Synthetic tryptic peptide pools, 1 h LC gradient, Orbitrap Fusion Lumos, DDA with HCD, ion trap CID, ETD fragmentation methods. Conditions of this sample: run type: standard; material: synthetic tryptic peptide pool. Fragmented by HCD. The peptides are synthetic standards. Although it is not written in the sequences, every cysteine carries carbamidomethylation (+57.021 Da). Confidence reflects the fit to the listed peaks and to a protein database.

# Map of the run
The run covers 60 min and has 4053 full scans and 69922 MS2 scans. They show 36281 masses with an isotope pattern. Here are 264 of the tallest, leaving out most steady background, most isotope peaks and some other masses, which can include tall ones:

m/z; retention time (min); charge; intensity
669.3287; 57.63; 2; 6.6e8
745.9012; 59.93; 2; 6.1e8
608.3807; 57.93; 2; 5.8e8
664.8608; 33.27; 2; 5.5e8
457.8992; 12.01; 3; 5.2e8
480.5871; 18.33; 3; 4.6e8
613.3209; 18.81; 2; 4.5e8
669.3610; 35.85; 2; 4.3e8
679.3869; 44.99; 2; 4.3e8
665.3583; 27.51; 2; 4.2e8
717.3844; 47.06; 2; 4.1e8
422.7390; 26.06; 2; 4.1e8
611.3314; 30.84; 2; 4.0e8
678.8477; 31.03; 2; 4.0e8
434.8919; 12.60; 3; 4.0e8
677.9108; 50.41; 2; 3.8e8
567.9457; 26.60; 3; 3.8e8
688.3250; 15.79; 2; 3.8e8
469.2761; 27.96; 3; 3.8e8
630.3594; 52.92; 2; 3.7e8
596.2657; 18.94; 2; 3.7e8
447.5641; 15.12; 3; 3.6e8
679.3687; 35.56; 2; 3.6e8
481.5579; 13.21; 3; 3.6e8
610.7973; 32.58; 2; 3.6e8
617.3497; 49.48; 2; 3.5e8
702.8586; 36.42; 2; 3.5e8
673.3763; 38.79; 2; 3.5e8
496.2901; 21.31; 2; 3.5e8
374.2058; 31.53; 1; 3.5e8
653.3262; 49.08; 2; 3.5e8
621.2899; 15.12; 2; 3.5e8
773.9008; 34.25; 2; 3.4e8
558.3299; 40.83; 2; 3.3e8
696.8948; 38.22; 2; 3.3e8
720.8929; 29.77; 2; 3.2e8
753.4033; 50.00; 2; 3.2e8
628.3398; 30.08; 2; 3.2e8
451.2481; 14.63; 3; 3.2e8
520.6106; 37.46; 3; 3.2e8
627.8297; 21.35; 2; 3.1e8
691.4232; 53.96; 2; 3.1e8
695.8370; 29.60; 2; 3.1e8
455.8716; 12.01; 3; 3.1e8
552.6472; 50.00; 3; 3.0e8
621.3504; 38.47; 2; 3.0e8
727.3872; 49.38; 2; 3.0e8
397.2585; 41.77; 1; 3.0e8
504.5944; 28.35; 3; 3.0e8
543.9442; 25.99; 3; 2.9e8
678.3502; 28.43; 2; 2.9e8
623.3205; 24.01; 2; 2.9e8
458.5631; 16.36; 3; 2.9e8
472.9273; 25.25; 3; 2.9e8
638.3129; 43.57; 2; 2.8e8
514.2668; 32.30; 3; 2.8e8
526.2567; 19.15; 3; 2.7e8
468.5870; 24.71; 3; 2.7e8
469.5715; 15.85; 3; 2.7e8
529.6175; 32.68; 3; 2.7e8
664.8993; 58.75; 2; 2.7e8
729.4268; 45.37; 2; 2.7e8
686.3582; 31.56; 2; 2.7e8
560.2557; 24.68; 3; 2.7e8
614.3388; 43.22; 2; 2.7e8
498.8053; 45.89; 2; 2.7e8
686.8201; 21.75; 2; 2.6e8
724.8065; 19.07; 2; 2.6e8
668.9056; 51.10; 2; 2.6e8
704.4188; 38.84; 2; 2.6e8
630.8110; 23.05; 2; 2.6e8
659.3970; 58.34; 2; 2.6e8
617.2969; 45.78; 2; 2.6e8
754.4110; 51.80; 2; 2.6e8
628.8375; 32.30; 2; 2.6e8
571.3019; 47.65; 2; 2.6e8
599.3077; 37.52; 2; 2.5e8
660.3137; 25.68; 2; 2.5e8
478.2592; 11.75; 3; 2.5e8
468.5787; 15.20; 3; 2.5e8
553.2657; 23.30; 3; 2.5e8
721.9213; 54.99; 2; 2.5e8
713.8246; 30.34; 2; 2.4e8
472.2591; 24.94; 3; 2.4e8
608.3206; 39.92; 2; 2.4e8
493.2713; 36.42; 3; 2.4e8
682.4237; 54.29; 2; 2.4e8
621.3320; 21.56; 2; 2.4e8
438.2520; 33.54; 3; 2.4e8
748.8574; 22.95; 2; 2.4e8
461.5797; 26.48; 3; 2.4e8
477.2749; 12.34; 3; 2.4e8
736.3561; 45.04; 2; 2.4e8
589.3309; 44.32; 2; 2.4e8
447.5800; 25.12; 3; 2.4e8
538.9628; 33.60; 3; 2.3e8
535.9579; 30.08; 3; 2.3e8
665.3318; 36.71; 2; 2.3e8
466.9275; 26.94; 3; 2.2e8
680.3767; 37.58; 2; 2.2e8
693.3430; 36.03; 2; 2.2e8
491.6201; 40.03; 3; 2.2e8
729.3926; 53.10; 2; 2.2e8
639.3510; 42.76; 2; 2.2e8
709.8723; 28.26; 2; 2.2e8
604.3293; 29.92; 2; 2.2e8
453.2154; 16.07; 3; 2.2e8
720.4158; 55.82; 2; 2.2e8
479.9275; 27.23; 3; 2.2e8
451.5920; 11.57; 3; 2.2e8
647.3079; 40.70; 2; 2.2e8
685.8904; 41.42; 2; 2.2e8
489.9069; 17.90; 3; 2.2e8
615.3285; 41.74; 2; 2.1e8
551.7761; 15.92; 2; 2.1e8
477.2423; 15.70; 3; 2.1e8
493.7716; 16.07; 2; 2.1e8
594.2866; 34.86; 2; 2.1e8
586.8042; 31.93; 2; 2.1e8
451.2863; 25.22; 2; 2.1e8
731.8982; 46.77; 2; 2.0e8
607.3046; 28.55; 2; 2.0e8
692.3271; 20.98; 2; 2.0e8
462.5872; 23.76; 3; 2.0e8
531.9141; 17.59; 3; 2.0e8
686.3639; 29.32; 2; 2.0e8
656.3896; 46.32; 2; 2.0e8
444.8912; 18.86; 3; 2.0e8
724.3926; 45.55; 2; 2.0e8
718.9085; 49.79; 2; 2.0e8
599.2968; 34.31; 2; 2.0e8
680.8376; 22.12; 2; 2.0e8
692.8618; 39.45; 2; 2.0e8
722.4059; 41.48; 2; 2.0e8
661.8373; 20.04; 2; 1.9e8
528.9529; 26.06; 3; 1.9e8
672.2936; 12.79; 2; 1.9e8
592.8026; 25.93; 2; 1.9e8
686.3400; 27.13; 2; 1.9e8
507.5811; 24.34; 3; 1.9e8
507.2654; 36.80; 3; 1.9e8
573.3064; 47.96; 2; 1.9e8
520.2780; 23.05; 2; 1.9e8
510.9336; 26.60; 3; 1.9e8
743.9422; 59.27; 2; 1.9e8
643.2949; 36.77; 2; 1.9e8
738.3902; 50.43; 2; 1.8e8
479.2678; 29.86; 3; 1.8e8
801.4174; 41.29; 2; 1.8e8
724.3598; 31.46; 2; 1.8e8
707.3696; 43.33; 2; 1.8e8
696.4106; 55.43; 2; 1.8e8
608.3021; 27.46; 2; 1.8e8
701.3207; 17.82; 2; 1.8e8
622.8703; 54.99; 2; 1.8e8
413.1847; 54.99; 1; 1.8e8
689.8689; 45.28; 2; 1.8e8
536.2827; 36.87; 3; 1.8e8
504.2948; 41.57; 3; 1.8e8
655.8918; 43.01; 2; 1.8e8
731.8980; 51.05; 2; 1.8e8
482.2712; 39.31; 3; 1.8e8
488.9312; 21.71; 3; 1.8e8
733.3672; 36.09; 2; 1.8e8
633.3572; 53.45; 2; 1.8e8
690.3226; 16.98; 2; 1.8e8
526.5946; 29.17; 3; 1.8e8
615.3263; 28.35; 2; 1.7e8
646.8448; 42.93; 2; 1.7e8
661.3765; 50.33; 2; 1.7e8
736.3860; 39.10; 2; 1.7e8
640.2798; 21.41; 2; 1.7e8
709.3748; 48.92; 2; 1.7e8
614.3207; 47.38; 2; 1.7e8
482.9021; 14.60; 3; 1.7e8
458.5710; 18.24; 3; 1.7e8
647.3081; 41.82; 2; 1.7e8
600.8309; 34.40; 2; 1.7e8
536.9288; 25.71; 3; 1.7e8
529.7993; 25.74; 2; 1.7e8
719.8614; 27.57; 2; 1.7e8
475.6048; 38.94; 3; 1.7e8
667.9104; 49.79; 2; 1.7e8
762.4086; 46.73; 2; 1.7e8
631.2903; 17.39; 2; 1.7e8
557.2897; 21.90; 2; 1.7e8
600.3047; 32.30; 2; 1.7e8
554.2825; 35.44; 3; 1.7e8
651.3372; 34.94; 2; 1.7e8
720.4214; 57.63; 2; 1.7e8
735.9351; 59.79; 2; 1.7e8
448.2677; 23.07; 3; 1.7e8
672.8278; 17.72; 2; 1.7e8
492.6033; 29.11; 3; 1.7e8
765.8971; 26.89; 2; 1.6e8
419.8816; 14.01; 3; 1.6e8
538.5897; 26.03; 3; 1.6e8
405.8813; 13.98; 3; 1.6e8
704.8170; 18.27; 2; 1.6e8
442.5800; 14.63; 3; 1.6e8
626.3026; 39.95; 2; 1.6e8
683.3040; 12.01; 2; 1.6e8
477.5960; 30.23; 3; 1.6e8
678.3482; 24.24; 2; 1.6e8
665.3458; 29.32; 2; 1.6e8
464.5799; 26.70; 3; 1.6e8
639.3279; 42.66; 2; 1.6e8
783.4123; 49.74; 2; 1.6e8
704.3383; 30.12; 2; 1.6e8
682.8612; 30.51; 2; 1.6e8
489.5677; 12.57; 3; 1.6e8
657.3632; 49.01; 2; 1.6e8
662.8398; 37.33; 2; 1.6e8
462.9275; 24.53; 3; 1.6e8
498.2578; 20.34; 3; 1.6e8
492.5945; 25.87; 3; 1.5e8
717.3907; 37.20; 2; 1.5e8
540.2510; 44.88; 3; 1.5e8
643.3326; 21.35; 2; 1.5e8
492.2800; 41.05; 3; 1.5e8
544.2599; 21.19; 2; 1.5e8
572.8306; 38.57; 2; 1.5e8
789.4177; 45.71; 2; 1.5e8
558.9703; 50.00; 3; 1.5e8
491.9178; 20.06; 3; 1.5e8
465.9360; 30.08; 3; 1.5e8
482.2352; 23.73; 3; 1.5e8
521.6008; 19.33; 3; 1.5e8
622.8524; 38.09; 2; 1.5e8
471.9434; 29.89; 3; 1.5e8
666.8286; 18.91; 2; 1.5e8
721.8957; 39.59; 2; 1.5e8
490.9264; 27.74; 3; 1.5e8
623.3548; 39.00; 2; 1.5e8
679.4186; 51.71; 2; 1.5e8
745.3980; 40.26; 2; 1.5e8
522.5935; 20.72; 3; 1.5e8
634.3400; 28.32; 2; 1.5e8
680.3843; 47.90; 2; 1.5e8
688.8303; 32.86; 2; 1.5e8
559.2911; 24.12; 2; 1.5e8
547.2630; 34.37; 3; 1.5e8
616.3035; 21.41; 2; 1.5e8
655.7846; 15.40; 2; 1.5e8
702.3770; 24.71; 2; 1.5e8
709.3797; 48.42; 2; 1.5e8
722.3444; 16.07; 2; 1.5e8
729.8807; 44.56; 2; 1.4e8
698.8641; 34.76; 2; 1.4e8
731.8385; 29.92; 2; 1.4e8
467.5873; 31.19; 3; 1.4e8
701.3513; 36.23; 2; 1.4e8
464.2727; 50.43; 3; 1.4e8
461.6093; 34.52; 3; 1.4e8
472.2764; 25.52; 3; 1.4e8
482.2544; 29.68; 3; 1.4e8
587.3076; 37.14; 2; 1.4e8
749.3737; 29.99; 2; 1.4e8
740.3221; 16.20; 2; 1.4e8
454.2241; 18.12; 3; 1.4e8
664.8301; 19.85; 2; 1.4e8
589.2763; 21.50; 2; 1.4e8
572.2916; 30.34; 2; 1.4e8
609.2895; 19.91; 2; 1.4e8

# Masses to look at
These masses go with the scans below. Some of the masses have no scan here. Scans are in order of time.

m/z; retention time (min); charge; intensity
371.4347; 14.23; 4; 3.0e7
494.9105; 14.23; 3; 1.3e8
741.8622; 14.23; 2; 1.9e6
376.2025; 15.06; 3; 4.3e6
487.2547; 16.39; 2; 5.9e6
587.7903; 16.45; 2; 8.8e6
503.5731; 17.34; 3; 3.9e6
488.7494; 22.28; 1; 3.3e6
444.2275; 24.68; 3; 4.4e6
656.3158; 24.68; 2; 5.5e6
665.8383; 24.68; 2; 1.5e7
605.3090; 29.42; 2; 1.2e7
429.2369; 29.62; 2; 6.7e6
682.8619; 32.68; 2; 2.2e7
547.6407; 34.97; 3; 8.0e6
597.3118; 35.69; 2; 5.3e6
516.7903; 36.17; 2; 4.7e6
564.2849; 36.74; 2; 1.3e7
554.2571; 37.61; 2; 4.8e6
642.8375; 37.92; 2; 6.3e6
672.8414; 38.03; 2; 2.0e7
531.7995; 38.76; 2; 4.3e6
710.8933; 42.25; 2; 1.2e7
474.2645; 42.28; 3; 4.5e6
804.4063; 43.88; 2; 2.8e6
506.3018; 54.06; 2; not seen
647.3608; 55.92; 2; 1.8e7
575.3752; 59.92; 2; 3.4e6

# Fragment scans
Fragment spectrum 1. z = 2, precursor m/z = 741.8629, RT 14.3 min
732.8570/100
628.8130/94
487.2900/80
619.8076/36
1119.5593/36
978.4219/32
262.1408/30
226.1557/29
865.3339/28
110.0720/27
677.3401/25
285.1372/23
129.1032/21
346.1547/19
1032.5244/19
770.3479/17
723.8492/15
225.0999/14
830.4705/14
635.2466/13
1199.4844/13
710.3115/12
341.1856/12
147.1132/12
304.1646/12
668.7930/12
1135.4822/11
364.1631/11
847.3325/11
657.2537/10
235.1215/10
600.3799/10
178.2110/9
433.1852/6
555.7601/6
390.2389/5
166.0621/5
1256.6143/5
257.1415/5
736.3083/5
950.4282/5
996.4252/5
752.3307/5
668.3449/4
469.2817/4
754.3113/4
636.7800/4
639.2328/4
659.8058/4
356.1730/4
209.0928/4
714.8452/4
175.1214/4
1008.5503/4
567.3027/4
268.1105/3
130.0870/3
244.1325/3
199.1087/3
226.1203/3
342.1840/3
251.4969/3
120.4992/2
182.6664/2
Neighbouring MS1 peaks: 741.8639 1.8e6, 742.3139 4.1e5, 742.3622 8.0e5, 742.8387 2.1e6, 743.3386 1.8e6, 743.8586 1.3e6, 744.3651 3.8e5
Ion assignments: y1 at 147.11, y2 at 262.14, y3 at 390.24, y4 at 487.29, y5 at 600.38, y7 at 830.47, y9 at 1032.52, y10 at 1119.56, y11 at 1256.61, y11(2+) at 628.81, y12(2+) at 677.34, b3 at 364.16, b7 at 754.31, b9 at 996.43, y1-H2O at 129.10, y1-NH3 at 130.09, y2-H2O at 244.13, y4-H2O at 469.28, y11-H2O(2+) at 619.81, y12-H2O(2+) at 668.34, b2-H2O at 209.09, b3-H2O at 346.15, b4-H2O at 433.19, b6-H2O at 635.25, b8-H2O at 865.33, b9-H2O at 978.42, b12-H2O(2+) at 659.81, a2 at 199.11, parent-H2O(2+) at 732.86, int. HS at 225.10, int. PK at 226.16, int. PH at 235.12, int. PKD at 341.19, imm H at 110.07, int. PKD iso1 at 342.18
Possible identities:
1. EPHSSDTELPKDK (prob. 0.99)

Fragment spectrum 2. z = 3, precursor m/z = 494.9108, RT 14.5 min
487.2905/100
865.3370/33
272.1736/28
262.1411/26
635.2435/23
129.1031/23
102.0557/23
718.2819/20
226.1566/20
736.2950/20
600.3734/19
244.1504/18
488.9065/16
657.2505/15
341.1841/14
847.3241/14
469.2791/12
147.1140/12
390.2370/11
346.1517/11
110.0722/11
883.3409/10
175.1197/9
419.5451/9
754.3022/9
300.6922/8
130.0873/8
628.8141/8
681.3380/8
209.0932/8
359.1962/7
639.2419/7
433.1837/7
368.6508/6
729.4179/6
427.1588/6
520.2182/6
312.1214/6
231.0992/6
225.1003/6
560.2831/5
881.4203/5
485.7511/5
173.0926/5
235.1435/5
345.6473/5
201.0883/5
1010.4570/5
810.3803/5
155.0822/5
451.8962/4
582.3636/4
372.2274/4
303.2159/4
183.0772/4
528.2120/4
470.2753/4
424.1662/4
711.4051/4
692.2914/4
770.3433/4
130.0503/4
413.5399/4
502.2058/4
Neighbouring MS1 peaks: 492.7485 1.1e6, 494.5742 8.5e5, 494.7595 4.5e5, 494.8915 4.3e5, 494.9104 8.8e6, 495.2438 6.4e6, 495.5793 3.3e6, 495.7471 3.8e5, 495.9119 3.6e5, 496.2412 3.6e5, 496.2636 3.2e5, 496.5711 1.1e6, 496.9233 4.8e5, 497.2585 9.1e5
Same neutral mass as scan 1, in a different charge state and at about the same time. Shared peaks include scan 1's b7, y1, y2, y3, y4, y5 and y11(2+).
Ion assignments: y1 at 147.11, y2 at 262.14, y3 at 390.24, y4 at 487.29, y4(2+) at 244.15, y5 at 600.37, y5(2+) at 300.69, y6 at 729.42, y10(2+) at 560.28, y11(2+) at 628.81, y11(3+) at 419.55, y12(3+) at 451.90, b7 at 754.30, b8 at 883.34, y1-H2O at 129.10, y1-NH3 at 130.09, y3-H2O at 372.23, y4-H2O at 469.28, y4-H2O(2+) at 235.14, y5-H2O at 582.36, y6-H2O at 711.41, b2-H2O at 209.09, b3-H2O at 346.15, b4-H2O at 433.18, b5-H2O at 520.22, b6-H2O at 635.24, b7-H2O at 736.30, b7-H2O(2+) at 368.65, b8-H2O at 865.34, a1 at 102.06, parent-H2O(3+) at 488.91, int. HS at 225.10, int. PK at 226.16, int. TE at 231.10, int. PKD at 341.18, int. HSSD at 427.16, imm H at 110.07, y4-H2O iso1 at 470.28
Possible identities:
1. EPHSSDTELPKDK (prob. 0.99)

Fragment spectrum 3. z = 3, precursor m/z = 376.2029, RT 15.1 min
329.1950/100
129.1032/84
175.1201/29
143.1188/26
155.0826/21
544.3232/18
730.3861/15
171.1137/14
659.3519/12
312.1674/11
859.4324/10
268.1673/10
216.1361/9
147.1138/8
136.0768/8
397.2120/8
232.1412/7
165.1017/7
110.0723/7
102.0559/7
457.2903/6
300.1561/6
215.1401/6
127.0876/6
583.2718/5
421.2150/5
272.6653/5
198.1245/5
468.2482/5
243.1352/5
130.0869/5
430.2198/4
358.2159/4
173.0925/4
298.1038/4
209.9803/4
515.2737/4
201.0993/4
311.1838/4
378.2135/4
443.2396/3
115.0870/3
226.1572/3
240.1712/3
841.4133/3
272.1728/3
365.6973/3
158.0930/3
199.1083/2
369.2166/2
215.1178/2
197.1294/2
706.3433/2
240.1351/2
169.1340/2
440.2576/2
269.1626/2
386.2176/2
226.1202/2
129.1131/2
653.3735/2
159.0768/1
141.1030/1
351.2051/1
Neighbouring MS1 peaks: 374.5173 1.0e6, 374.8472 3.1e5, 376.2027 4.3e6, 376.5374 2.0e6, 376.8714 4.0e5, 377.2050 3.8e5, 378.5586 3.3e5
Ion assignments: y1 at 175.12, y2 at 232.14, y3 at 329.20, y3(2+) at 165.10, y4 at 457.29, y5 at 544.32, y5(2+) at 272.67, y6 at 659.35, y7 at 730.39, y7(2+) at 365.70, y8 at 859.43, y8(2+) at 430.22, y10(2+) at 515.27, b2 at 155.08, b3 at 268.17, b4 at 397.21, b5 at 468.25, b6 at 583.27, y1-NH3 at 158.09, y2-NH3 at 215.12, y3-H2O at 311.18, y3-NH3 at 312.17, y8-H2O at 841.41, y8-H2O(2+) at 421.22, a2 at 127.09, a3 at 240.17, a4 at 369.22, a5 at 440.26, int. GL-CO at 143.12, int. GL at 171.11, int. SK-H2O at 198.12, int. LE-CO at 215.14, int. SK at 216.14, int. KP at 226.16, int. LE at 243.14, int. GLE at 300.16, imm E at 102.06, imm R at 129.11
Possible identities:
1. PGLEADSKPGR (prob. 0.99)

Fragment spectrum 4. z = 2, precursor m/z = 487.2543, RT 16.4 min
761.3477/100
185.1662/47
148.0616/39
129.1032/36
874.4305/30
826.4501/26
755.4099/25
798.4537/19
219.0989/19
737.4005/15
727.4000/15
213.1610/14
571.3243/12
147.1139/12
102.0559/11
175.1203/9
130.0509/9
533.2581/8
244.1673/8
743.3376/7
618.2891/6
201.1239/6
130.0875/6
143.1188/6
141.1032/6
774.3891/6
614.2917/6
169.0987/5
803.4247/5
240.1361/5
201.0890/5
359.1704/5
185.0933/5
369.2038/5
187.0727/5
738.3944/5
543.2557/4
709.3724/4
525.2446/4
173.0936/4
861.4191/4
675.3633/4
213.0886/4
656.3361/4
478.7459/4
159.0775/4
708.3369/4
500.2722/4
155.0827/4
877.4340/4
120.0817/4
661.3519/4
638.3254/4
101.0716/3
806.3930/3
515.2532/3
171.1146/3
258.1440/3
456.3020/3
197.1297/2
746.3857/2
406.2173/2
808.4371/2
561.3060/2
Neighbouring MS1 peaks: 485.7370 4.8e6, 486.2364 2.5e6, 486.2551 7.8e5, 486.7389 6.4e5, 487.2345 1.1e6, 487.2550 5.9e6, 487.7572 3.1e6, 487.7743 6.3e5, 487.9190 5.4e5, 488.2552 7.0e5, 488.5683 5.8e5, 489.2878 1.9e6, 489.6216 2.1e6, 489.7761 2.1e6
Ion assignments: y1 at 148.06, y2 at 219.10, y7 at 761.35, y8 at 874.43, b2 at 213.16, b5 at 571.32, b7 at 755.41, b8 at 826.45, y1-H2O at 130.05, y2-H2O at 201.09, y7-H2O at 743.34, b7-H2O at 737.40, b7-H2O(2+) at 369.20, b8-H2O at 808.44, a2 at 185.17, a8 at 798.45, parent-NH3(2+) at 478.75, int. SA at 159.08, int. PS at 185.09, int. LS at 201.12, int. DP at 213.09, int. SRD at 359.17, imm E at 102.06, b7-H2O iso1 at 738.39
Possible identities:
1. VLSRDPSAE (prob. 0.99)

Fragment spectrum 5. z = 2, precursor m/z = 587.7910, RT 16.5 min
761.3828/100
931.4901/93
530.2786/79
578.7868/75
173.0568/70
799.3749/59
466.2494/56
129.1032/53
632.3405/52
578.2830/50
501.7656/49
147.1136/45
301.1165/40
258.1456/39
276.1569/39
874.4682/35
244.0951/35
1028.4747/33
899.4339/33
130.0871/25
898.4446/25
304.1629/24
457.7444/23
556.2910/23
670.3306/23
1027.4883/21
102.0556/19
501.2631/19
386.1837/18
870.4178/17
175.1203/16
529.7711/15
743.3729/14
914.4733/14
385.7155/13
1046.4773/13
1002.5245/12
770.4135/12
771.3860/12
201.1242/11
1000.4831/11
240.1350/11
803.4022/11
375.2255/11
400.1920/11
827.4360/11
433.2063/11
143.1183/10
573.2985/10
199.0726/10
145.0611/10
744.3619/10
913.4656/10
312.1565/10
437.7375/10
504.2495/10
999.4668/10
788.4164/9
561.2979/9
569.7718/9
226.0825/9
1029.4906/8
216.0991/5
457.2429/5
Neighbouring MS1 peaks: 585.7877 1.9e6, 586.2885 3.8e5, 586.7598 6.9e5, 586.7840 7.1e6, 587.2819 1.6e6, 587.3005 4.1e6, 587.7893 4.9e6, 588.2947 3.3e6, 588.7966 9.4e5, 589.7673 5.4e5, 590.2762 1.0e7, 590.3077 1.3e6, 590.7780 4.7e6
Ion assignments: y1 at 147.11, y2 at 276.16, y4 at 561.30, y5 at 632.34, y6 at 761.38, y7 at 874.47, y7(2+) at 437.74, y8 at 931.49, y8(2+) at 466.25, y9 at 1002.52, y9(2+) at 501.77, y10(2+) at 530.28, b2 at 173.06, b3 at 244.10, b4 at 301.12, b9 at 899.43, b10 at 1028.47, y1-H2O at 129.10, y1-NH3 at 130.09, y2-H2O at 258.15, y6-H2O at 743.37, y6-NH3 at 744.36, y8-H2O(2+) at 457.24, b3-H2O at 226.08, a2 at 145.06, a3 at 216.10, a10 at 1000.48, parent-H2O(2+) at 578.79, imm E at 102.06, b10 iso1 at 1029.49
Possible identities:
1. DGAGLEAREEK (prob. 0.99)

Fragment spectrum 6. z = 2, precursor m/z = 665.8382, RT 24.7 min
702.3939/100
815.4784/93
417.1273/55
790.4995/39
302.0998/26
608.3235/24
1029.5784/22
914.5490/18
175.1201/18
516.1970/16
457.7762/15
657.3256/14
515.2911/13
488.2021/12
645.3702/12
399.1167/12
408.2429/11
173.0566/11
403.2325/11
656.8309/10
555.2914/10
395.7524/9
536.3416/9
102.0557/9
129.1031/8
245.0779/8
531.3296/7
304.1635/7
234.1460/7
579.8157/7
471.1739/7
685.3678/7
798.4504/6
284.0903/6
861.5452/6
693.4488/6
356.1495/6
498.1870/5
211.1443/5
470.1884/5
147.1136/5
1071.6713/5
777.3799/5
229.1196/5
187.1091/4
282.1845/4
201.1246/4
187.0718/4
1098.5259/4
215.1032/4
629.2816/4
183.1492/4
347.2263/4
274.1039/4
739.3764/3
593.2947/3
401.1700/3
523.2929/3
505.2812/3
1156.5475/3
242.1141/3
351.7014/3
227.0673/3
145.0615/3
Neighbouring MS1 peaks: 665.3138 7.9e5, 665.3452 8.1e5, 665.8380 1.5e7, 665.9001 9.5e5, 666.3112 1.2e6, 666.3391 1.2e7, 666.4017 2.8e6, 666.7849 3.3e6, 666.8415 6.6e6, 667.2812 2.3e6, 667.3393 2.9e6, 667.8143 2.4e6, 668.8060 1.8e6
Ion assignments: y1 at 175.12, y2 at 304.16, y3 at 403.23, y4 at 531.33, y5 at 645.37, y6 at 702.39, y6(2+) at 351.70, y7 at 815.48, y7(2+) at 408.24, y8 at 914.55, y8(2+) at 457.78, y9 at 1029.58, y9(2+) at 515.29, y10(2+) at 579.82, y11(2+) at 608.32, b2 at 173.06, b3 at 302.10, b4 at 417.13, b5 at 516.20, b6 at 629.28, b11 at 1156.55, y6-NH3 at 685.37, y7-NH3 at 798.45, b3-H2O at 284.09, b4-H2O at 399.12, b5-H2O at 498.19, a2 at 145.06, a3 at 274.10, a5 at 488.20, parent-H2O(2+) at 656.83, parent-NH3(2+) at 657.33, int. GE at 187.07, int. DV-CO at 187.11, int. VE-CO at 201.12, int. DV at 215.10, int. ED-H2O at 227.07, int. VE at 229.12, int. ED at 245.08, int. GEDV at 401.17, imm E at 102.06
Possible identities:
1. DGEDVLGNKVER (prob. 0.99)

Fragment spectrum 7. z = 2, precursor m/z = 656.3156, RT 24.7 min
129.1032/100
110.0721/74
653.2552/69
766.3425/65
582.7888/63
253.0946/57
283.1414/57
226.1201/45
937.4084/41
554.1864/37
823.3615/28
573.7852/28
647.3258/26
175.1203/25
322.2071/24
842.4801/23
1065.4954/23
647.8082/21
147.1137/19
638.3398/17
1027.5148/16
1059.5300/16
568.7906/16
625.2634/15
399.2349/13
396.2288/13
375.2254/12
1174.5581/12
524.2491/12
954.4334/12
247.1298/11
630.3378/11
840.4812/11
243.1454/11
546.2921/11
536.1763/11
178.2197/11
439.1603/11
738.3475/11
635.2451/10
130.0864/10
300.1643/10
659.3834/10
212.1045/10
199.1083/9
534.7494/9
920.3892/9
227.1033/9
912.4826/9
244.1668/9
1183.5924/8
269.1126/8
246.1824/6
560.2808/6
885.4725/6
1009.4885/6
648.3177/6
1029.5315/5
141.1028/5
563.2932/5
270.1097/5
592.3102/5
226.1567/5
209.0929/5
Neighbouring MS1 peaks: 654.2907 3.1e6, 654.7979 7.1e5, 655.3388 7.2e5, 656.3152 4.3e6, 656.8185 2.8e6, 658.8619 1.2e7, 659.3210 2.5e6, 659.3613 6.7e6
Ion assignments: y2 at 247.13, y3 at 375.23, y5 at 546.29, y6 at 659.38, y10 at 1059.53, y11 at 1174.56, b2 at 253.09, b4 at 439.16, b5 at 554.19, b6 at 653.26, b7 at 766.34, b8 at 823.36, b9 at 937.41, b10 at 1065.50, b11(2+) at 582.79, b5-H2O at 536.18, b6-H2O at 635.25, b9-NH3 at 920.39, b10-H2O(2+) at 524.25, b11-H2O(2+) at 573.79, a6 at 625.26, a7 at 738.35, parent-NH3(2+) at 647.81, int. NK at 243.15, int. GNK at 300.16, int. GNKV at 399.23, imm H at 110.07, parent-NH3(2+) iso1 at 648.32
Possible identities:
1. HDGEDVLGNKVE (prob. 0.99)

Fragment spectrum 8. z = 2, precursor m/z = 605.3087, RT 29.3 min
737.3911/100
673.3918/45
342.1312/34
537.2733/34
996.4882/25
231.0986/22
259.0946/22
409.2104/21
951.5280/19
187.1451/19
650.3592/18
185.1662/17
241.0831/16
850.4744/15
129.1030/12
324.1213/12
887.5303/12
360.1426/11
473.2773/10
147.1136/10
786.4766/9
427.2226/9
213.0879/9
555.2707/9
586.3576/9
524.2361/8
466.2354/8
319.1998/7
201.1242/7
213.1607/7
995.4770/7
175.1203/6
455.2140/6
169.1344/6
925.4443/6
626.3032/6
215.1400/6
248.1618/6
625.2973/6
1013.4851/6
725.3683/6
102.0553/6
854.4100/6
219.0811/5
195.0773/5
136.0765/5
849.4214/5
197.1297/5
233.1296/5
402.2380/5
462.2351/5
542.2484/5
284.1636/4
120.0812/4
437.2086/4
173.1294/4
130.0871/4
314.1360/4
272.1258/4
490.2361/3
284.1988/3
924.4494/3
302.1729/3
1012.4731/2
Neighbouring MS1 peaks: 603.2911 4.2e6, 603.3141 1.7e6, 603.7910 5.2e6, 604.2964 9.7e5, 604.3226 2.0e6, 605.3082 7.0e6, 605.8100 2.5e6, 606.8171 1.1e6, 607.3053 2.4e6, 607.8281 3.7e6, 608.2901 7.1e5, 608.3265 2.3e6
Ion assignments: y1 at 147.11, y2 at 248.16, y3 at 319.20, y4 at 466.24, y5 at 537.27, y6 at 650.36, y7 at 737.39, y8 at 850.47, y9 at 951.53, b2 at 259.09, b3 at 360.14, y1-H2O at 129.10, y1-NH3 at 130.09, y3-NH3 at 302.17, y4-CH4SO at 402.24, y5-CH4SO at 473.28, y6-CH4SO at 586.36, y7-CH4SO at 673.39, y8-CH4SO at 786.48, y9-CH4SO at 887.53, b2-H2O at 241.08, b3-H2O at 342.13, b4-H2O at 455.21, b5-H2O at 542.25, a1 at 102.06, a2 at 231.10, int. IS-CO at 173.13, int. TI-CO at 187.15, int. TI-H2O at 197.13, int. IS at 201.12, int. TI at 215.14, int. AM[+15.9949] at 219.08
Possible identities:
1. EETISIAM[+15.9949]ATK (prob. 0.99)

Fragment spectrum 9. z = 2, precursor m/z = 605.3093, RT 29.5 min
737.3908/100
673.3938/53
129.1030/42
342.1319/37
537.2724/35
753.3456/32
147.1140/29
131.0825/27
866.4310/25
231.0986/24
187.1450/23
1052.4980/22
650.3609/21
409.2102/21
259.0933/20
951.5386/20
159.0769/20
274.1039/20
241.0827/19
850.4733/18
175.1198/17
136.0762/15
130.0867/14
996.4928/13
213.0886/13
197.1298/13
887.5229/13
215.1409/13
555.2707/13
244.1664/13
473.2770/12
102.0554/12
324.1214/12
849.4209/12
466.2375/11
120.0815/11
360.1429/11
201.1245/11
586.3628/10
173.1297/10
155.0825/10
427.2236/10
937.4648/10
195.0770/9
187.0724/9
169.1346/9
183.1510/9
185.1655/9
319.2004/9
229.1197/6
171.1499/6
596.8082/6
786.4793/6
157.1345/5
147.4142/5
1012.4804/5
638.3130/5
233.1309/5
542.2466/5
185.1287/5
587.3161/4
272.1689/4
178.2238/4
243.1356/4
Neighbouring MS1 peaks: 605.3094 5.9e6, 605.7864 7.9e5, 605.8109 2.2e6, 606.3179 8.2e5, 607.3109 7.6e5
The same precursor as scan 8 and at about the same time. Recurring here: scan 8's y1, y3, y4, y5, y6, y7, y8 and y9.
Ion assignments: y1 at 147.11, y3 at 319.20, y4 at 466.24, y5 at 537.27, y6 at 650.36, y7 at 737.39, y8 at 850.47, y9 at 951.54, b2 at 259.09, b3 at 360.14, y1-H2O at 129.10, y1-NH3 at 130.09, y5-CH4SO at 473.28, y6-CH4SO at 586.36, y7-CH4SO at 673.39, y8-CH4SO at 786.48, y9-CH4SO at 887.52, b2-H2O at 241.08, b3-H2O at 342.13, b5-H2O at 542.25, a1 at 102.06, a2 at 231.10
Possible identities:
1. EETISIAM[+15.9949]ATK (prob. 0.99)

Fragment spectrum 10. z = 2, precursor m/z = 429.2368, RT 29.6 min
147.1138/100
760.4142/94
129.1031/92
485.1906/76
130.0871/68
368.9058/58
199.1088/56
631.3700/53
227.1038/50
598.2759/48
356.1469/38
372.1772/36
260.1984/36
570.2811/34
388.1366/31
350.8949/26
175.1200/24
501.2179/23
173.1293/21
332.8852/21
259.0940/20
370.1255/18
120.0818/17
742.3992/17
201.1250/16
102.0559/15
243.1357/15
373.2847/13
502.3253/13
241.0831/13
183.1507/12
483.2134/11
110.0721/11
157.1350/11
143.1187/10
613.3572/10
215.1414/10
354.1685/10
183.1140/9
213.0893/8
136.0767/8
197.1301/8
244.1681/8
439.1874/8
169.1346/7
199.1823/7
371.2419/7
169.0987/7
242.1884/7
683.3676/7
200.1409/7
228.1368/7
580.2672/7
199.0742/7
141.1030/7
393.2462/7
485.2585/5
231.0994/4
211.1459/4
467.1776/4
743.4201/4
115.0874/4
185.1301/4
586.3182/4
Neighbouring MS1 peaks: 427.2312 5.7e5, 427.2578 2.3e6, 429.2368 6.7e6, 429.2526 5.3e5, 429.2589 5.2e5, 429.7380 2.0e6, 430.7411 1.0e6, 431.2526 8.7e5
Ion assignments: y1 at 147.11, y2 at 260.20, y3 at 373.28, y4 at 502.33, y5 at 631.37, y6 at 760.41, b2 at 227.10, b3 at 356.15, b4 at 485.19, b5 at 598.28, y1-H2O at 129.10, y1-NH3 at 130.09, y2-H2O at 242.19, y5-H2O at 613.36, y6-H2O at 742.40, b4-H2O at 467.18, b5-H2O at 580.27, a2 at 199.11, a5 at 570.28, int. EL-CO at 215.14, int. EE-CO at 231.10, int. EE-H2O at 241.08, int. EL at 243.14, int. EE at 259.09, int. EEL-H2O at 354.17, int. EEE-H2O at 370.13, int. EEL at 372.18, int. EEE at 388.14, int. EELI at 485.26, int. EEEL at 501.22, imm E at 102.06
Possible identities:
1. PEEELIK (prob. 0.99)

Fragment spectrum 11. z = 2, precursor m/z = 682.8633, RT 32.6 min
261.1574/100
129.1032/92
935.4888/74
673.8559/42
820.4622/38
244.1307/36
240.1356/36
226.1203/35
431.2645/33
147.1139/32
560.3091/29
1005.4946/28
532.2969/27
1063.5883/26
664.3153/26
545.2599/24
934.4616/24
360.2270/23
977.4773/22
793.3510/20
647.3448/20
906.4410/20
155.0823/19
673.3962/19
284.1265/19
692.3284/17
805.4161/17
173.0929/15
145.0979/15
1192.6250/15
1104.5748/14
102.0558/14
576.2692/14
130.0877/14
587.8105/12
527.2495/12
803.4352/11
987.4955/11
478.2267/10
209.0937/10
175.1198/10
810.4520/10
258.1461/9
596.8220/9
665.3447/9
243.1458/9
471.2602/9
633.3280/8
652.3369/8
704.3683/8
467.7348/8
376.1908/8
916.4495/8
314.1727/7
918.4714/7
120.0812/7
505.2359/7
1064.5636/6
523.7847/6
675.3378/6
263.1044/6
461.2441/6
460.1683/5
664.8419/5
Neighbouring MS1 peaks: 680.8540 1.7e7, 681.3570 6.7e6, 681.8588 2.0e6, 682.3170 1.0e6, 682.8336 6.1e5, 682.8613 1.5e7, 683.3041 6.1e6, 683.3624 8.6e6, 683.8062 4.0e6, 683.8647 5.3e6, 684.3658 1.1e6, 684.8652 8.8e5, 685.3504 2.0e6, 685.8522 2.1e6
Ion assignments: y1 at 147.11, y2 at 261.16, y3 at 360.23, y4 at 431.26, y5 at 560.31, y6 at 673.40, y7 at 820.46, y8 at 935.49, y9 at 1063.59, y9(2+) at 532.30, y10 at 1192.63, y10(2+) at 596.82, y11(2+) at 647.34, b2 at 173.09, b5 at 545.26, b6 at 692.33, b7 at 805.42, b8 at 934.46, b8(2+) at 467.73, b9 at 1005.49, b10 at 1104.57, y1-H2O at 129.10, y1-NH3 at 130.09, y2-H2O at 243.15, y2-NH3 at 244.13, y7-NH3 at 803.44, y8-NH3 at 918.47, y9-NH3(2+) at 523.78, y10-H2O(2+) at 587.81, b2-H2O at 155.08, b3-H2O at 284.13, b5-H2O at 527.25, b8-H2O at 916.45, b9-H2O at 987.50, a2 at 145.10, parent-H2O(2+) at 673.86, int. EK-H2O at 240.14, int. EK at 258.15, int. DF at 263.10, int. LEA at 314.17, int. DFL at 376.19, int. FLEA at 461.24, int. DFLE at 505.24, imm E at 102.06, imm F at 120.08
Possible identities:
1. ATEKDFLEAVNK (prob. 0.99)

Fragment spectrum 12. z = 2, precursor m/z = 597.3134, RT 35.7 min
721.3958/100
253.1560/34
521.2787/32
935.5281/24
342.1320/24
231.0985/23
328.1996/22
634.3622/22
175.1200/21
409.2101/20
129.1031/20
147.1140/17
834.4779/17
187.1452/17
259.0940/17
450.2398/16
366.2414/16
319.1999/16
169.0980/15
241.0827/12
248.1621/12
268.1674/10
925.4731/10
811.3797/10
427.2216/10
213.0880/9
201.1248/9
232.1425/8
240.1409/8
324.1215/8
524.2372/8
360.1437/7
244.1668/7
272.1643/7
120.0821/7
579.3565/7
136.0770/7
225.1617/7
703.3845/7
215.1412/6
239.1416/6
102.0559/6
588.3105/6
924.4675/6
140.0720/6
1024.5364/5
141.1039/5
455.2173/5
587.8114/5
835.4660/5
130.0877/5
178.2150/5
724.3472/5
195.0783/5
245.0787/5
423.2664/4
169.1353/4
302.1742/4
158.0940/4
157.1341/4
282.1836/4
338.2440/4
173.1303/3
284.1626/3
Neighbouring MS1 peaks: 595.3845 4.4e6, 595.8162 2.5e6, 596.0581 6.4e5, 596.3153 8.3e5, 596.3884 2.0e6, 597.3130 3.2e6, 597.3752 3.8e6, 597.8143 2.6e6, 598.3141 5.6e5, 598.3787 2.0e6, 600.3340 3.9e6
Compared with scan 8, the neutral mass is about 15.99 Da lighter. The peaks in common include that scan's b2, b3, y1, y2 and y3. Shifted by that mass: scan 8's y4 to 450.24, y5 to 521.28, y6 to 634.36, y7 to 721.40, y8 to 834.48.
Ion assignments: y1 at 147.11, y2 at 248.16, y3 at 319.20, y4 at 450.24, y5 at 521.28, y6 at 634.36, y7 at 721.40, y8 at 834.48, y9 at 935.53, b2 at 259.09, b3 at 360.14, y1-H2O at 129.10, y1-NH3 at 130.09, y3-NH3 at 302.17, y7-H2O at 703.38, b2-H2O at 241.08, b3-H2O at 342.13, b4-H2O at 455.22, a1 at 102.06, a2 at 231.10, parent-H2O(2+) at 588.31, int. IS-CO at 173.13, int. TI-CO at 187.15, int. IS at 201.12, int. TI at 215.14, int. SIA at 272.16
Possible identities:
1. EETISIAMATK (prob. 0.99)

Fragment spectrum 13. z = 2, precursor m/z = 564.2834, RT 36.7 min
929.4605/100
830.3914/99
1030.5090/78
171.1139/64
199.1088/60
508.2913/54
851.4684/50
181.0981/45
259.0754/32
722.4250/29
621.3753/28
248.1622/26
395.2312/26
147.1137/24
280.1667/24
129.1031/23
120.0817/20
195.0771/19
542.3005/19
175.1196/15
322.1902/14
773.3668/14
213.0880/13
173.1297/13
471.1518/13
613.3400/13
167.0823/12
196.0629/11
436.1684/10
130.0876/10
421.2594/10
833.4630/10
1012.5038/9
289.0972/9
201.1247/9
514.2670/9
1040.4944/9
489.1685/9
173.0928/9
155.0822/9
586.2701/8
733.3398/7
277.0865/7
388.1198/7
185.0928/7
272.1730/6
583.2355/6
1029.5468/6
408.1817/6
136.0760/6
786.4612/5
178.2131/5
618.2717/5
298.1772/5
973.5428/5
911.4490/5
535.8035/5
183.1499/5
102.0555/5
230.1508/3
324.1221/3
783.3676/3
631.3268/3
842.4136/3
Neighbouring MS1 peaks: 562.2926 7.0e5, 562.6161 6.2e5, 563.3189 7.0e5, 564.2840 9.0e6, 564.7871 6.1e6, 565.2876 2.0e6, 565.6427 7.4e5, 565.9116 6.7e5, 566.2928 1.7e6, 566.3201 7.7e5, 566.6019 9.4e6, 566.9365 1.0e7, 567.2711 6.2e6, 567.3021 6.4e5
Ion assignments: y1 at 147.11, y2 at 248.16, y3 at 395.23, y4 at 542.30, y5 at 613.34, y6 at 773.37, y7 at 830.39, y8 at 929.46, y9 at 1030.51, b2 at 199.11, b3 at 298.18, b6 at 586.27, b7 at 733.34, y1-H2O at 129.10, y1-NH3 at 130.09, y2-H2O at 230.15, y8-H2O at 911.45, y9-H2O at 1012.50, b2-H2O at 181.10, b3-H2O at 280.17, a2 at 171.11, int. TV-CO at 173.13, int. TV at 201.12, int. GCA at 289.10, int. GCAF at 436.17, imm F at 120.08
Possible identities:
1. PTVGCAFFTK (prob. 0.99)

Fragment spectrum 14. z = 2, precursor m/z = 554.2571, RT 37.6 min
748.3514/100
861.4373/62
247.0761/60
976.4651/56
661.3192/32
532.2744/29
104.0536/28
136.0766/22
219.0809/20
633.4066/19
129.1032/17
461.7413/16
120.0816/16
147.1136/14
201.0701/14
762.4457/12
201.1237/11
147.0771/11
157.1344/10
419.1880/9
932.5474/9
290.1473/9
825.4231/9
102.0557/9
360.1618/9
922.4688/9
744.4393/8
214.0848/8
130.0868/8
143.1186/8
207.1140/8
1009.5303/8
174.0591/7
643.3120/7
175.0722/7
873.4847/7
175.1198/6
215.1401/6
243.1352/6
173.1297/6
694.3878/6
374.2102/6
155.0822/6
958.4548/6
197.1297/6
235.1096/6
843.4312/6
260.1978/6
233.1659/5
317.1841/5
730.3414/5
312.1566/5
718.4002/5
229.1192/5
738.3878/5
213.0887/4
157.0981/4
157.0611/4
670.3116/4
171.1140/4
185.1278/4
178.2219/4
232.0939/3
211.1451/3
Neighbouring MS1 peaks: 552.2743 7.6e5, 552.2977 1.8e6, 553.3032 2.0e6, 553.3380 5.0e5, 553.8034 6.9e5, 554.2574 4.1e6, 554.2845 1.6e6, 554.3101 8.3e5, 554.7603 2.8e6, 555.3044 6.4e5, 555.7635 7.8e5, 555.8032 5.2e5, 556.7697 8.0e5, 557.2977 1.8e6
Ion assignments: y2 at 290.15, y3 at 419.19, y4 at 532.27, y5 at 661.32, y6 at 748.35, y7 at 861.44, y8 at 976.47, b2 at 247.08, b3 at 360.16, y5-H2O at 643.31, y6-H2O at 730.34, y7-H2O at 843.43, y8-H2O at 958.45, a2 at 219.08, int. LS-CO at 173.13, int. LS at 201.12, int. EL-CO at 215.14, int. DL at 229.12, int. EL at 243.14, imm E at 102.06, imm M at 104.05
Possible identities:
1. MDLSELERD (prob. 0.99)

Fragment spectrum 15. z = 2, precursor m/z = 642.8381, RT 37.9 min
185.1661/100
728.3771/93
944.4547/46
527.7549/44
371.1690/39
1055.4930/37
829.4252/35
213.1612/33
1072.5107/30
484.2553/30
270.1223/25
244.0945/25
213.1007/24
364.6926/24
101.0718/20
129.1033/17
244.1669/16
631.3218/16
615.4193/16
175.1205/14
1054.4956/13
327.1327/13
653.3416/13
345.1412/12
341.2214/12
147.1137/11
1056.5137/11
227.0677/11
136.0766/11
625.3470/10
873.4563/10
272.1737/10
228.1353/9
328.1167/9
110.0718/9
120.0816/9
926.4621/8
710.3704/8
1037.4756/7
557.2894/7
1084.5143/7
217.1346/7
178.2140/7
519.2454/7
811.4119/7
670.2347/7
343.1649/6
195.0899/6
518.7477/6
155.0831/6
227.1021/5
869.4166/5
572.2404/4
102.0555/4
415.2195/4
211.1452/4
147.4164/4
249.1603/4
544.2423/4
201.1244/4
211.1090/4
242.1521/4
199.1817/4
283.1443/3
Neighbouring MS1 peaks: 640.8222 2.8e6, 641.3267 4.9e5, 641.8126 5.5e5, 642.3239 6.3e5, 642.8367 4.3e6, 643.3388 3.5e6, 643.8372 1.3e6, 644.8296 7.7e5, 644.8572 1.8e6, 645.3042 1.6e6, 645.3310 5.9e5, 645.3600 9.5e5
Ion assignments: y2 at 213.10, y3 at 270.12, y4 at 371.17, y5 at 484.26, y6 at 631.32, y7 at 728.38, y7(2+) at 364.69, y8 at 829.43, y8(2+) at 415.22, y9 at 944.45, y10 at 1072.51, b2 at 213.16, b3 at 341.22, b5 at 557.29, y2-H2O at 195.09, y7-H2O at 710.37, y8-H2O at 811.41, y10-H2O at 1054.50, y10-NH3 at 1055.49, y10-H2O(2+) at 527.75, a2 at 185.17, int. VQ at 228.14, int. QD at 244.09, int. QDT-H2O at 327.13, int. VQD at 343.16, int. QDT at 345.14, int. PFLTGH at 653.34, imm Q at 101.07, imm H at 110.07, imm F at 120.08, y10-NH3 iso1 at 1056.51
Possible identities:
1. LVQDTPFLTGHG (prob. 0.99)

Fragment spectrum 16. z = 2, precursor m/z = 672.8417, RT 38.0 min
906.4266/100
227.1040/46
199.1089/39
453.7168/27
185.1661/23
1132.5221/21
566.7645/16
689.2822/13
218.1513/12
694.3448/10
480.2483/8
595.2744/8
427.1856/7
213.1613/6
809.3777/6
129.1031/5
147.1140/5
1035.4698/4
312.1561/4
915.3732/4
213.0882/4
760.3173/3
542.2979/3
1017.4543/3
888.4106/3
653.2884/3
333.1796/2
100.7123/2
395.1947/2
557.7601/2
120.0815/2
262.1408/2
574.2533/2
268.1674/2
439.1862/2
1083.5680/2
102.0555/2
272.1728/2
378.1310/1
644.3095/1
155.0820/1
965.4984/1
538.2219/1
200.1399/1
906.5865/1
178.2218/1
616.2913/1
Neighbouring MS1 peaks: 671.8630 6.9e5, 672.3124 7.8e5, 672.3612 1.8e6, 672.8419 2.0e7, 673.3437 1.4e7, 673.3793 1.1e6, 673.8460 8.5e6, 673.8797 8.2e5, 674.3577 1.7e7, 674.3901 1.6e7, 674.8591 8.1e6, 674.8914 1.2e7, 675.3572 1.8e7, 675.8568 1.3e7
Ion assignments: y1 at 147.11, y2 at 218.15, y3 at 333.18, y4 at 480.25, y5 at 595.27, y6 at 694.34, y7 at 809.38, y8 at 906.43, y8(2+) at 453.72, y9 at 1035.47, y10 at 1132.52, y10(2+) at 566.76, b2 at 213.16, y1-H2O at 129.10, y2-H2O at 200.14, y8-H2O at 888.41, y9-H2O at 1017.45, y10-H2O(2+) at 557.76, a2 at 185.17, int. PE-CO at 199.11, int. PD at 213.09, int. PE at 227.10, int. PDV at 312.16, int. DFD at 378.13, int. PDVD at 427.19, int. PEPD at 439.19, int. PDVDF at 574.25, int. PEPDVD at 653.29, int. PDVDFD at 689.28, imm E at 102.06, imm F at 120.08
Possible identities:
1. IVPEPDVDFDAK (prob. 0.99)

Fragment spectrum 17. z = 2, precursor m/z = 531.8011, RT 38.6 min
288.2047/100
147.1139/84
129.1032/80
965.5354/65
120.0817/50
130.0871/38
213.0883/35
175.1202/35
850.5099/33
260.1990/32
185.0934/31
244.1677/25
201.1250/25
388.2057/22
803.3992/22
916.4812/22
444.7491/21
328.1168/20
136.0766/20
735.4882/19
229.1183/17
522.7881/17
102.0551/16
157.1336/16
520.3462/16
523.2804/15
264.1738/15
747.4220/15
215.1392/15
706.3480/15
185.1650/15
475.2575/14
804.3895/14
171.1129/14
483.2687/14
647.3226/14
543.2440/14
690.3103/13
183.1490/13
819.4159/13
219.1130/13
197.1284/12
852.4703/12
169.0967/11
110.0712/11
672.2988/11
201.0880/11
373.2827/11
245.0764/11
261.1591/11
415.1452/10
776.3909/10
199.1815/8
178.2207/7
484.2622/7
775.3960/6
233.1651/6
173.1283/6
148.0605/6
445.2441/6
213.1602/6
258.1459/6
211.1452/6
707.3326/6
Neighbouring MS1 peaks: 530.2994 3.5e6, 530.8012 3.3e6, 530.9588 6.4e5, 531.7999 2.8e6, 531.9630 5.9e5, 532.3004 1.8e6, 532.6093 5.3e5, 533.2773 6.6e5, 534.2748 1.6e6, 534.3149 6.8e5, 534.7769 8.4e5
Ion assignments: y1 at 147.11, y2 at 260.20, y3 at 373.28, y4 at 520.35, y6 at 735.49, y7 at 850.51, y8 at 965.54, y8(2+) at 483.27, b2 at 213.09, b3 at 328.12, b4 at 415.15, b5 at 543.24, b6 at 690.31, b7 at 803.40, b8 at 916.48, y1-H2O at 129.10, y1-NH3 at 130.09, b6-H2O at 672.30, a2 at 185.09, a7 at 775.40, parent-H2O(2+) at 522.79, parent-NH3(2+) at 523.28, int. FL-CO at 233.17, int. FL at 261.16, imm F at 120.08, b7 iso1 at 804.39
Possible identities:
1. PDDSKFLLK (prob. 0.99)

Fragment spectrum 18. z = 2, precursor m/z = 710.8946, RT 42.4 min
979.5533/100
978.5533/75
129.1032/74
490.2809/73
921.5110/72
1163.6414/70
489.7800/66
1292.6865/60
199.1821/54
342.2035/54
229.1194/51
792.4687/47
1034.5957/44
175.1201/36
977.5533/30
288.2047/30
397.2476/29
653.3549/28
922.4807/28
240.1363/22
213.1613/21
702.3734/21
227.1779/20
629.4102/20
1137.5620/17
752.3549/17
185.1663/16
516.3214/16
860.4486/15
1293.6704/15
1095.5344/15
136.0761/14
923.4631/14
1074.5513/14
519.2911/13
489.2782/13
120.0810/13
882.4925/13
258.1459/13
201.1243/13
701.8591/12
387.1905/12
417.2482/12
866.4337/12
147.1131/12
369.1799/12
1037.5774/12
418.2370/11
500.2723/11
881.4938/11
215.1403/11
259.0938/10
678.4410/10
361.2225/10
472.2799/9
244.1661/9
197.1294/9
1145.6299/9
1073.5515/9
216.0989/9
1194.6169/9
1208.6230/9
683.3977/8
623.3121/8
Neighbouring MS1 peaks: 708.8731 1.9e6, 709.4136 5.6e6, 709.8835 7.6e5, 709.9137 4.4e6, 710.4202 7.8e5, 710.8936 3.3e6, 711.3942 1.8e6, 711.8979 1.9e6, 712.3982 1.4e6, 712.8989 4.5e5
Ion assignments: y1 at 175.12, y2 at 288.20, y3 at 417.25, y4 at 516.32, y5 at 629.41, y6 at 792.47, y7 at 921.51, y8 at 1034.60, y9 at 1163.64, y10 at 1292.69, b2 at 258.15, b3 at 387.19, b4 at 500.27, y9-H2O at 1145.63, b2-H2O at 240.14, b3-H2O at 369.18, a4 at 472.28, parent-NH3(2+) at 702.37, int. LVE at 342.20, int. IEYL at 519.29, imm Y at 136.08, y10 iso1 at 1293.67
Possible identities:
1. KEEIEYLVELR (prob. 0.99)

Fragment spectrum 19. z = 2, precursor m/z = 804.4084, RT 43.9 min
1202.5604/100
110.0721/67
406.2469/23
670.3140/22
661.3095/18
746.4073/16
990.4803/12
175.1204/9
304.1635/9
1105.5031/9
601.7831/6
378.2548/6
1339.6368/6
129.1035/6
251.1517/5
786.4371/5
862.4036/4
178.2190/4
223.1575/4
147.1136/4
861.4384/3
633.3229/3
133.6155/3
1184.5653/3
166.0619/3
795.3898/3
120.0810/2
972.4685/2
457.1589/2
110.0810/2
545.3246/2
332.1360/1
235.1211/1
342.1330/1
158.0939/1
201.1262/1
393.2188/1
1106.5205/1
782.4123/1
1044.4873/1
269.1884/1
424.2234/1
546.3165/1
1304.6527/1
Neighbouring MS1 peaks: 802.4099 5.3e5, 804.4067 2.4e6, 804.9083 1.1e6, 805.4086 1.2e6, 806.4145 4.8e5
Ion assignments: y1 at 175.12, y2 at 304.16, y5 at 633.32, y6 at 746.41, y7 at 861.44, y8 at 990.48, y9 at 1105.50, y10 at 1202.56, y10(2+) at 601.78, y11 at 1339.64, y11(2+) at 670.31, b2 at 269.19, b3 at 406.25, b7 at 862.40, b11 at 1304.65, y1-NH3 at 158.09, y8-H2O at 972.47, y10-H2O at 1184.57, y11-H2O(2+) at 661.31, a3 at 378.25, parent-H2O(2+) at 795.39, int. IS at 201.13, int. IH-CO at 223.16, int. HP at 235.12, int. IH at 251.15, int. PDE at 342.13, int. PDED at 457.16, imm H at 110.07, y9 iso1 at 1106.52
Possible identities:
1. [+42.0106]-LIHPDEDISLEER (prob. 0.85)
2. something unlisted (prob. 0.15)

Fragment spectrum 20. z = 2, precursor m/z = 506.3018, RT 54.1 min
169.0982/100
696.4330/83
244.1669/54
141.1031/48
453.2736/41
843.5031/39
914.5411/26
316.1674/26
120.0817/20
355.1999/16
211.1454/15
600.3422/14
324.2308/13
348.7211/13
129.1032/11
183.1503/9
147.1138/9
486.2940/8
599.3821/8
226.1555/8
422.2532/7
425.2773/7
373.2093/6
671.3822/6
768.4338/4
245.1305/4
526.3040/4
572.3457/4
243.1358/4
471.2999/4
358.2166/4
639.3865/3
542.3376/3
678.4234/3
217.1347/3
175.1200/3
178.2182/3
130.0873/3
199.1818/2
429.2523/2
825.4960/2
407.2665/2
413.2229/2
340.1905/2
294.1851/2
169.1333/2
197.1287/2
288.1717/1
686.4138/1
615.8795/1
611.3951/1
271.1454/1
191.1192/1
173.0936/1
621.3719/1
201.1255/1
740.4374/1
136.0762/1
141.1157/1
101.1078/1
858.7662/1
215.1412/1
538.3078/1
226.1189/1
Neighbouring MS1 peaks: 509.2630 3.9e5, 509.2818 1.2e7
Ion assignments: y1 at 147.11, y2 at 244.17, y3 at 373.21, y4 at 486.29, y5 at 599.38, y6 at 696.43, y6(2+) at 348.72, y7 at 843.50, y7(2+) at 422.25, y8 at 914.54, b2 at 169.10, b3 at 316.17, b4 at 413.22, b5 at 526.30, b6 at 639.39, b7 at 768.43, y1-H2O at 129.10, y1-NH3 at 130.09, y2-H2O at 226.16, y3-H2O at 355.20, y6-H2O at 678.42, y7-H2O at 825.50, b6-H2O at 621.37, a2 at 141.10, a3 at 288.17, a6 at 611.40, a7 at 740.44, int. PL-CO at 183.15, int. PL at 211.15, int. LE-CO at 215.14, int. FP-CO at 217.13, int. LE at 243.14, int. FP at 245.13, int. PLL at 324.23, int. LEP at 340.19, int. FPL at 358.22, int. AFPL at 429.25, int. PLLE at 453.27, int. FPLL at 471.30, imm K at 101.11, imm F at 120.08
Possible identities:
1. PAFPLLEPK (prob. 0.99)

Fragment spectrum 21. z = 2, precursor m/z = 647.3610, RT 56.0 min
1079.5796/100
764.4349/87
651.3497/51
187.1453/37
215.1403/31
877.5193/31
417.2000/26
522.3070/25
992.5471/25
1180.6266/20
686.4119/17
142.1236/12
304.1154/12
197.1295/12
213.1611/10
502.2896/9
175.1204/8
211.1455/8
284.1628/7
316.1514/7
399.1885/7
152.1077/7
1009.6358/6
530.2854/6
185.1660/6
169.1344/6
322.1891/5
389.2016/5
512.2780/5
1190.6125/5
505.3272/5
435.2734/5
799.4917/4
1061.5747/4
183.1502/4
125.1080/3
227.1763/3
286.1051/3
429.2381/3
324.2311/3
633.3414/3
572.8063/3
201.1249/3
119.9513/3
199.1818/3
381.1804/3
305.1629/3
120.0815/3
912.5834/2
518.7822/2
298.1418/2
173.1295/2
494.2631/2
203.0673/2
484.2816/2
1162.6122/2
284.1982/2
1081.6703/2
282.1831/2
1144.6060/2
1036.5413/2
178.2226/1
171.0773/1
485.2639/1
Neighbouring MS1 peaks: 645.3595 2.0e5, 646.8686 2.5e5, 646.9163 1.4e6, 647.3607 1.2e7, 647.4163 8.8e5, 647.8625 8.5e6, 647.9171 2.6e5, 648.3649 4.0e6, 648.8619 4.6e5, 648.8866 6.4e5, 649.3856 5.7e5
Ion assignments: y1 at 175.12, y2 at 322.19, y3 at 435.27, y4 at 522.31, y5 at 651.35, y6 at 764.43, y7 at 877.52, y8 at 992.55, y9 at 1079.58, y10 at 1180.63, b2 at 215.14, b4 at 417.20, b5 at 530.29, y2-NH3 at 305.16, y5-H2O at 633.34, y9-H2O at 1061.57, y10-H2O at 1162.61, b2-H2O at 197.13, b3-H2O at 284.16, b4-H2O at 399.19, b5-H2O at 512.28, a2 at 187.15, a4 at 389.20, a5 at 502.29, int. SI-CO at 173.13, int. II-CO at 199.18, int. SI at 201.12, int. SD at 203.07, int. II at 227.18, int. TSD-H2O at 286.11, int. SDI-H2O at 298.14, int. TSD at 304.12, int. SDI at 316.15, int. SDII at 429.24, imm F at 120.08
Possible identities:
1. LTSDIIESIFR (prob. 0.99)

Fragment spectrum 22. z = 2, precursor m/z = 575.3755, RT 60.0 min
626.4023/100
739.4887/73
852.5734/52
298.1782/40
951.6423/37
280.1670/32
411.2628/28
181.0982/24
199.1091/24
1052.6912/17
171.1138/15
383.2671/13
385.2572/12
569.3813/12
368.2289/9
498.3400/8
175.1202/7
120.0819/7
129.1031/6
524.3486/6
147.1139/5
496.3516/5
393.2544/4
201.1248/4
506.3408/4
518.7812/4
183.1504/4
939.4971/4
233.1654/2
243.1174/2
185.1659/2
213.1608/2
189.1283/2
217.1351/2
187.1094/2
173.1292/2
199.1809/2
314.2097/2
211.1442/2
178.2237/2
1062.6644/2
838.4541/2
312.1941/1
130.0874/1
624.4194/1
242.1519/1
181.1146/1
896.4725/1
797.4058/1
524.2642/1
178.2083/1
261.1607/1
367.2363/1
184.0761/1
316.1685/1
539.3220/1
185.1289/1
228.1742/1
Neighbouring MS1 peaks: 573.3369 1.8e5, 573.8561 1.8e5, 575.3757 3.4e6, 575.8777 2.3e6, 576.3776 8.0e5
Ion assignments: y1 at 175.12, y3 at 385.26, y4 at 498.34, y5 at 569.38, y6 at 626.40, y7 at 739.49, y8 at 852.57, y9 at 951.64, y10 at 1052.69, b2 at 199.11, b3 at 298.18, b4 at 411.26, b5 at 524.35, y3-NH3 at 368.23, b2-H2O at 181.10, b3-H2O at 280.17, b4-H2O at 393.25, b5-H2O at 506.34, a2 at 171.11, a4 at 383.27, a5 at 496.35, int. TV-CO at 173.13, int. LP-CO at 183.15, int. AL at 185.13, int. VL-CO at 185.17, int. TV at 201.12, int. LP at 211.14, int. VL at 213.16, int. LGA at 242.15, int. TVL at 314.21
Possible identities:
1. PTVLLGALPLR (prob. 0.99)

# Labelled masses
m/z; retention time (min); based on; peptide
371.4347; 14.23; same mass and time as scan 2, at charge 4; EPHSSDTELPKDK
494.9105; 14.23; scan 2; EPHSSDTELPKDK
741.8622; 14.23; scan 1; EPHSSDTELPKDK
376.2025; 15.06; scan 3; PGLEADSKPGR
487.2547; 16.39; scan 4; VLSRDPSAE
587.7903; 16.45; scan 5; DGAGLEAREEK
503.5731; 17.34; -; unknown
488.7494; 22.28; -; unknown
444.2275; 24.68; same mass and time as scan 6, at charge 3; DGEDVLGNKVER
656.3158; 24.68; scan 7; HDGEDVLGNKVE
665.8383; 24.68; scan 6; DGEDVLGNKVER
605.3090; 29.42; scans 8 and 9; EETISIAM[+15.9949]ATK
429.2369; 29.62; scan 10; PEEELIK
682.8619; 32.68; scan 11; ATEKDFLEAVNK
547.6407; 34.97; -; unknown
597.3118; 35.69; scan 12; EETISIAMATK
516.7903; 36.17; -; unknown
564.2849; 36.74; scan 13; PTVGCAFFTK
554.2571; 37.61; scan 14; MDLSELERD
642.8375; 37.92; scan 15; LVQDTPFLTGHG
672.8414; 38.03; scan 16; IVPEPDVDFDAK
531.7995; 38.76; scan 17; PDDSKFLLK
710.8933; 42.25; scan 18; KEEIEYLVELR
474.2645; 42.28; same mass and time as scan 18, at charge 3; KEEIEYLVELR
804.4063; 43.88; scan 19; [+42.0106]-LIHPDEDISLEER
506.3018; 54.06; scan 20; PAFPLLEPK
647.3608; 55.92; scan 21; LTSDIIESIFR
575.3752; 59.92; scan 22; PTVLLGALPLR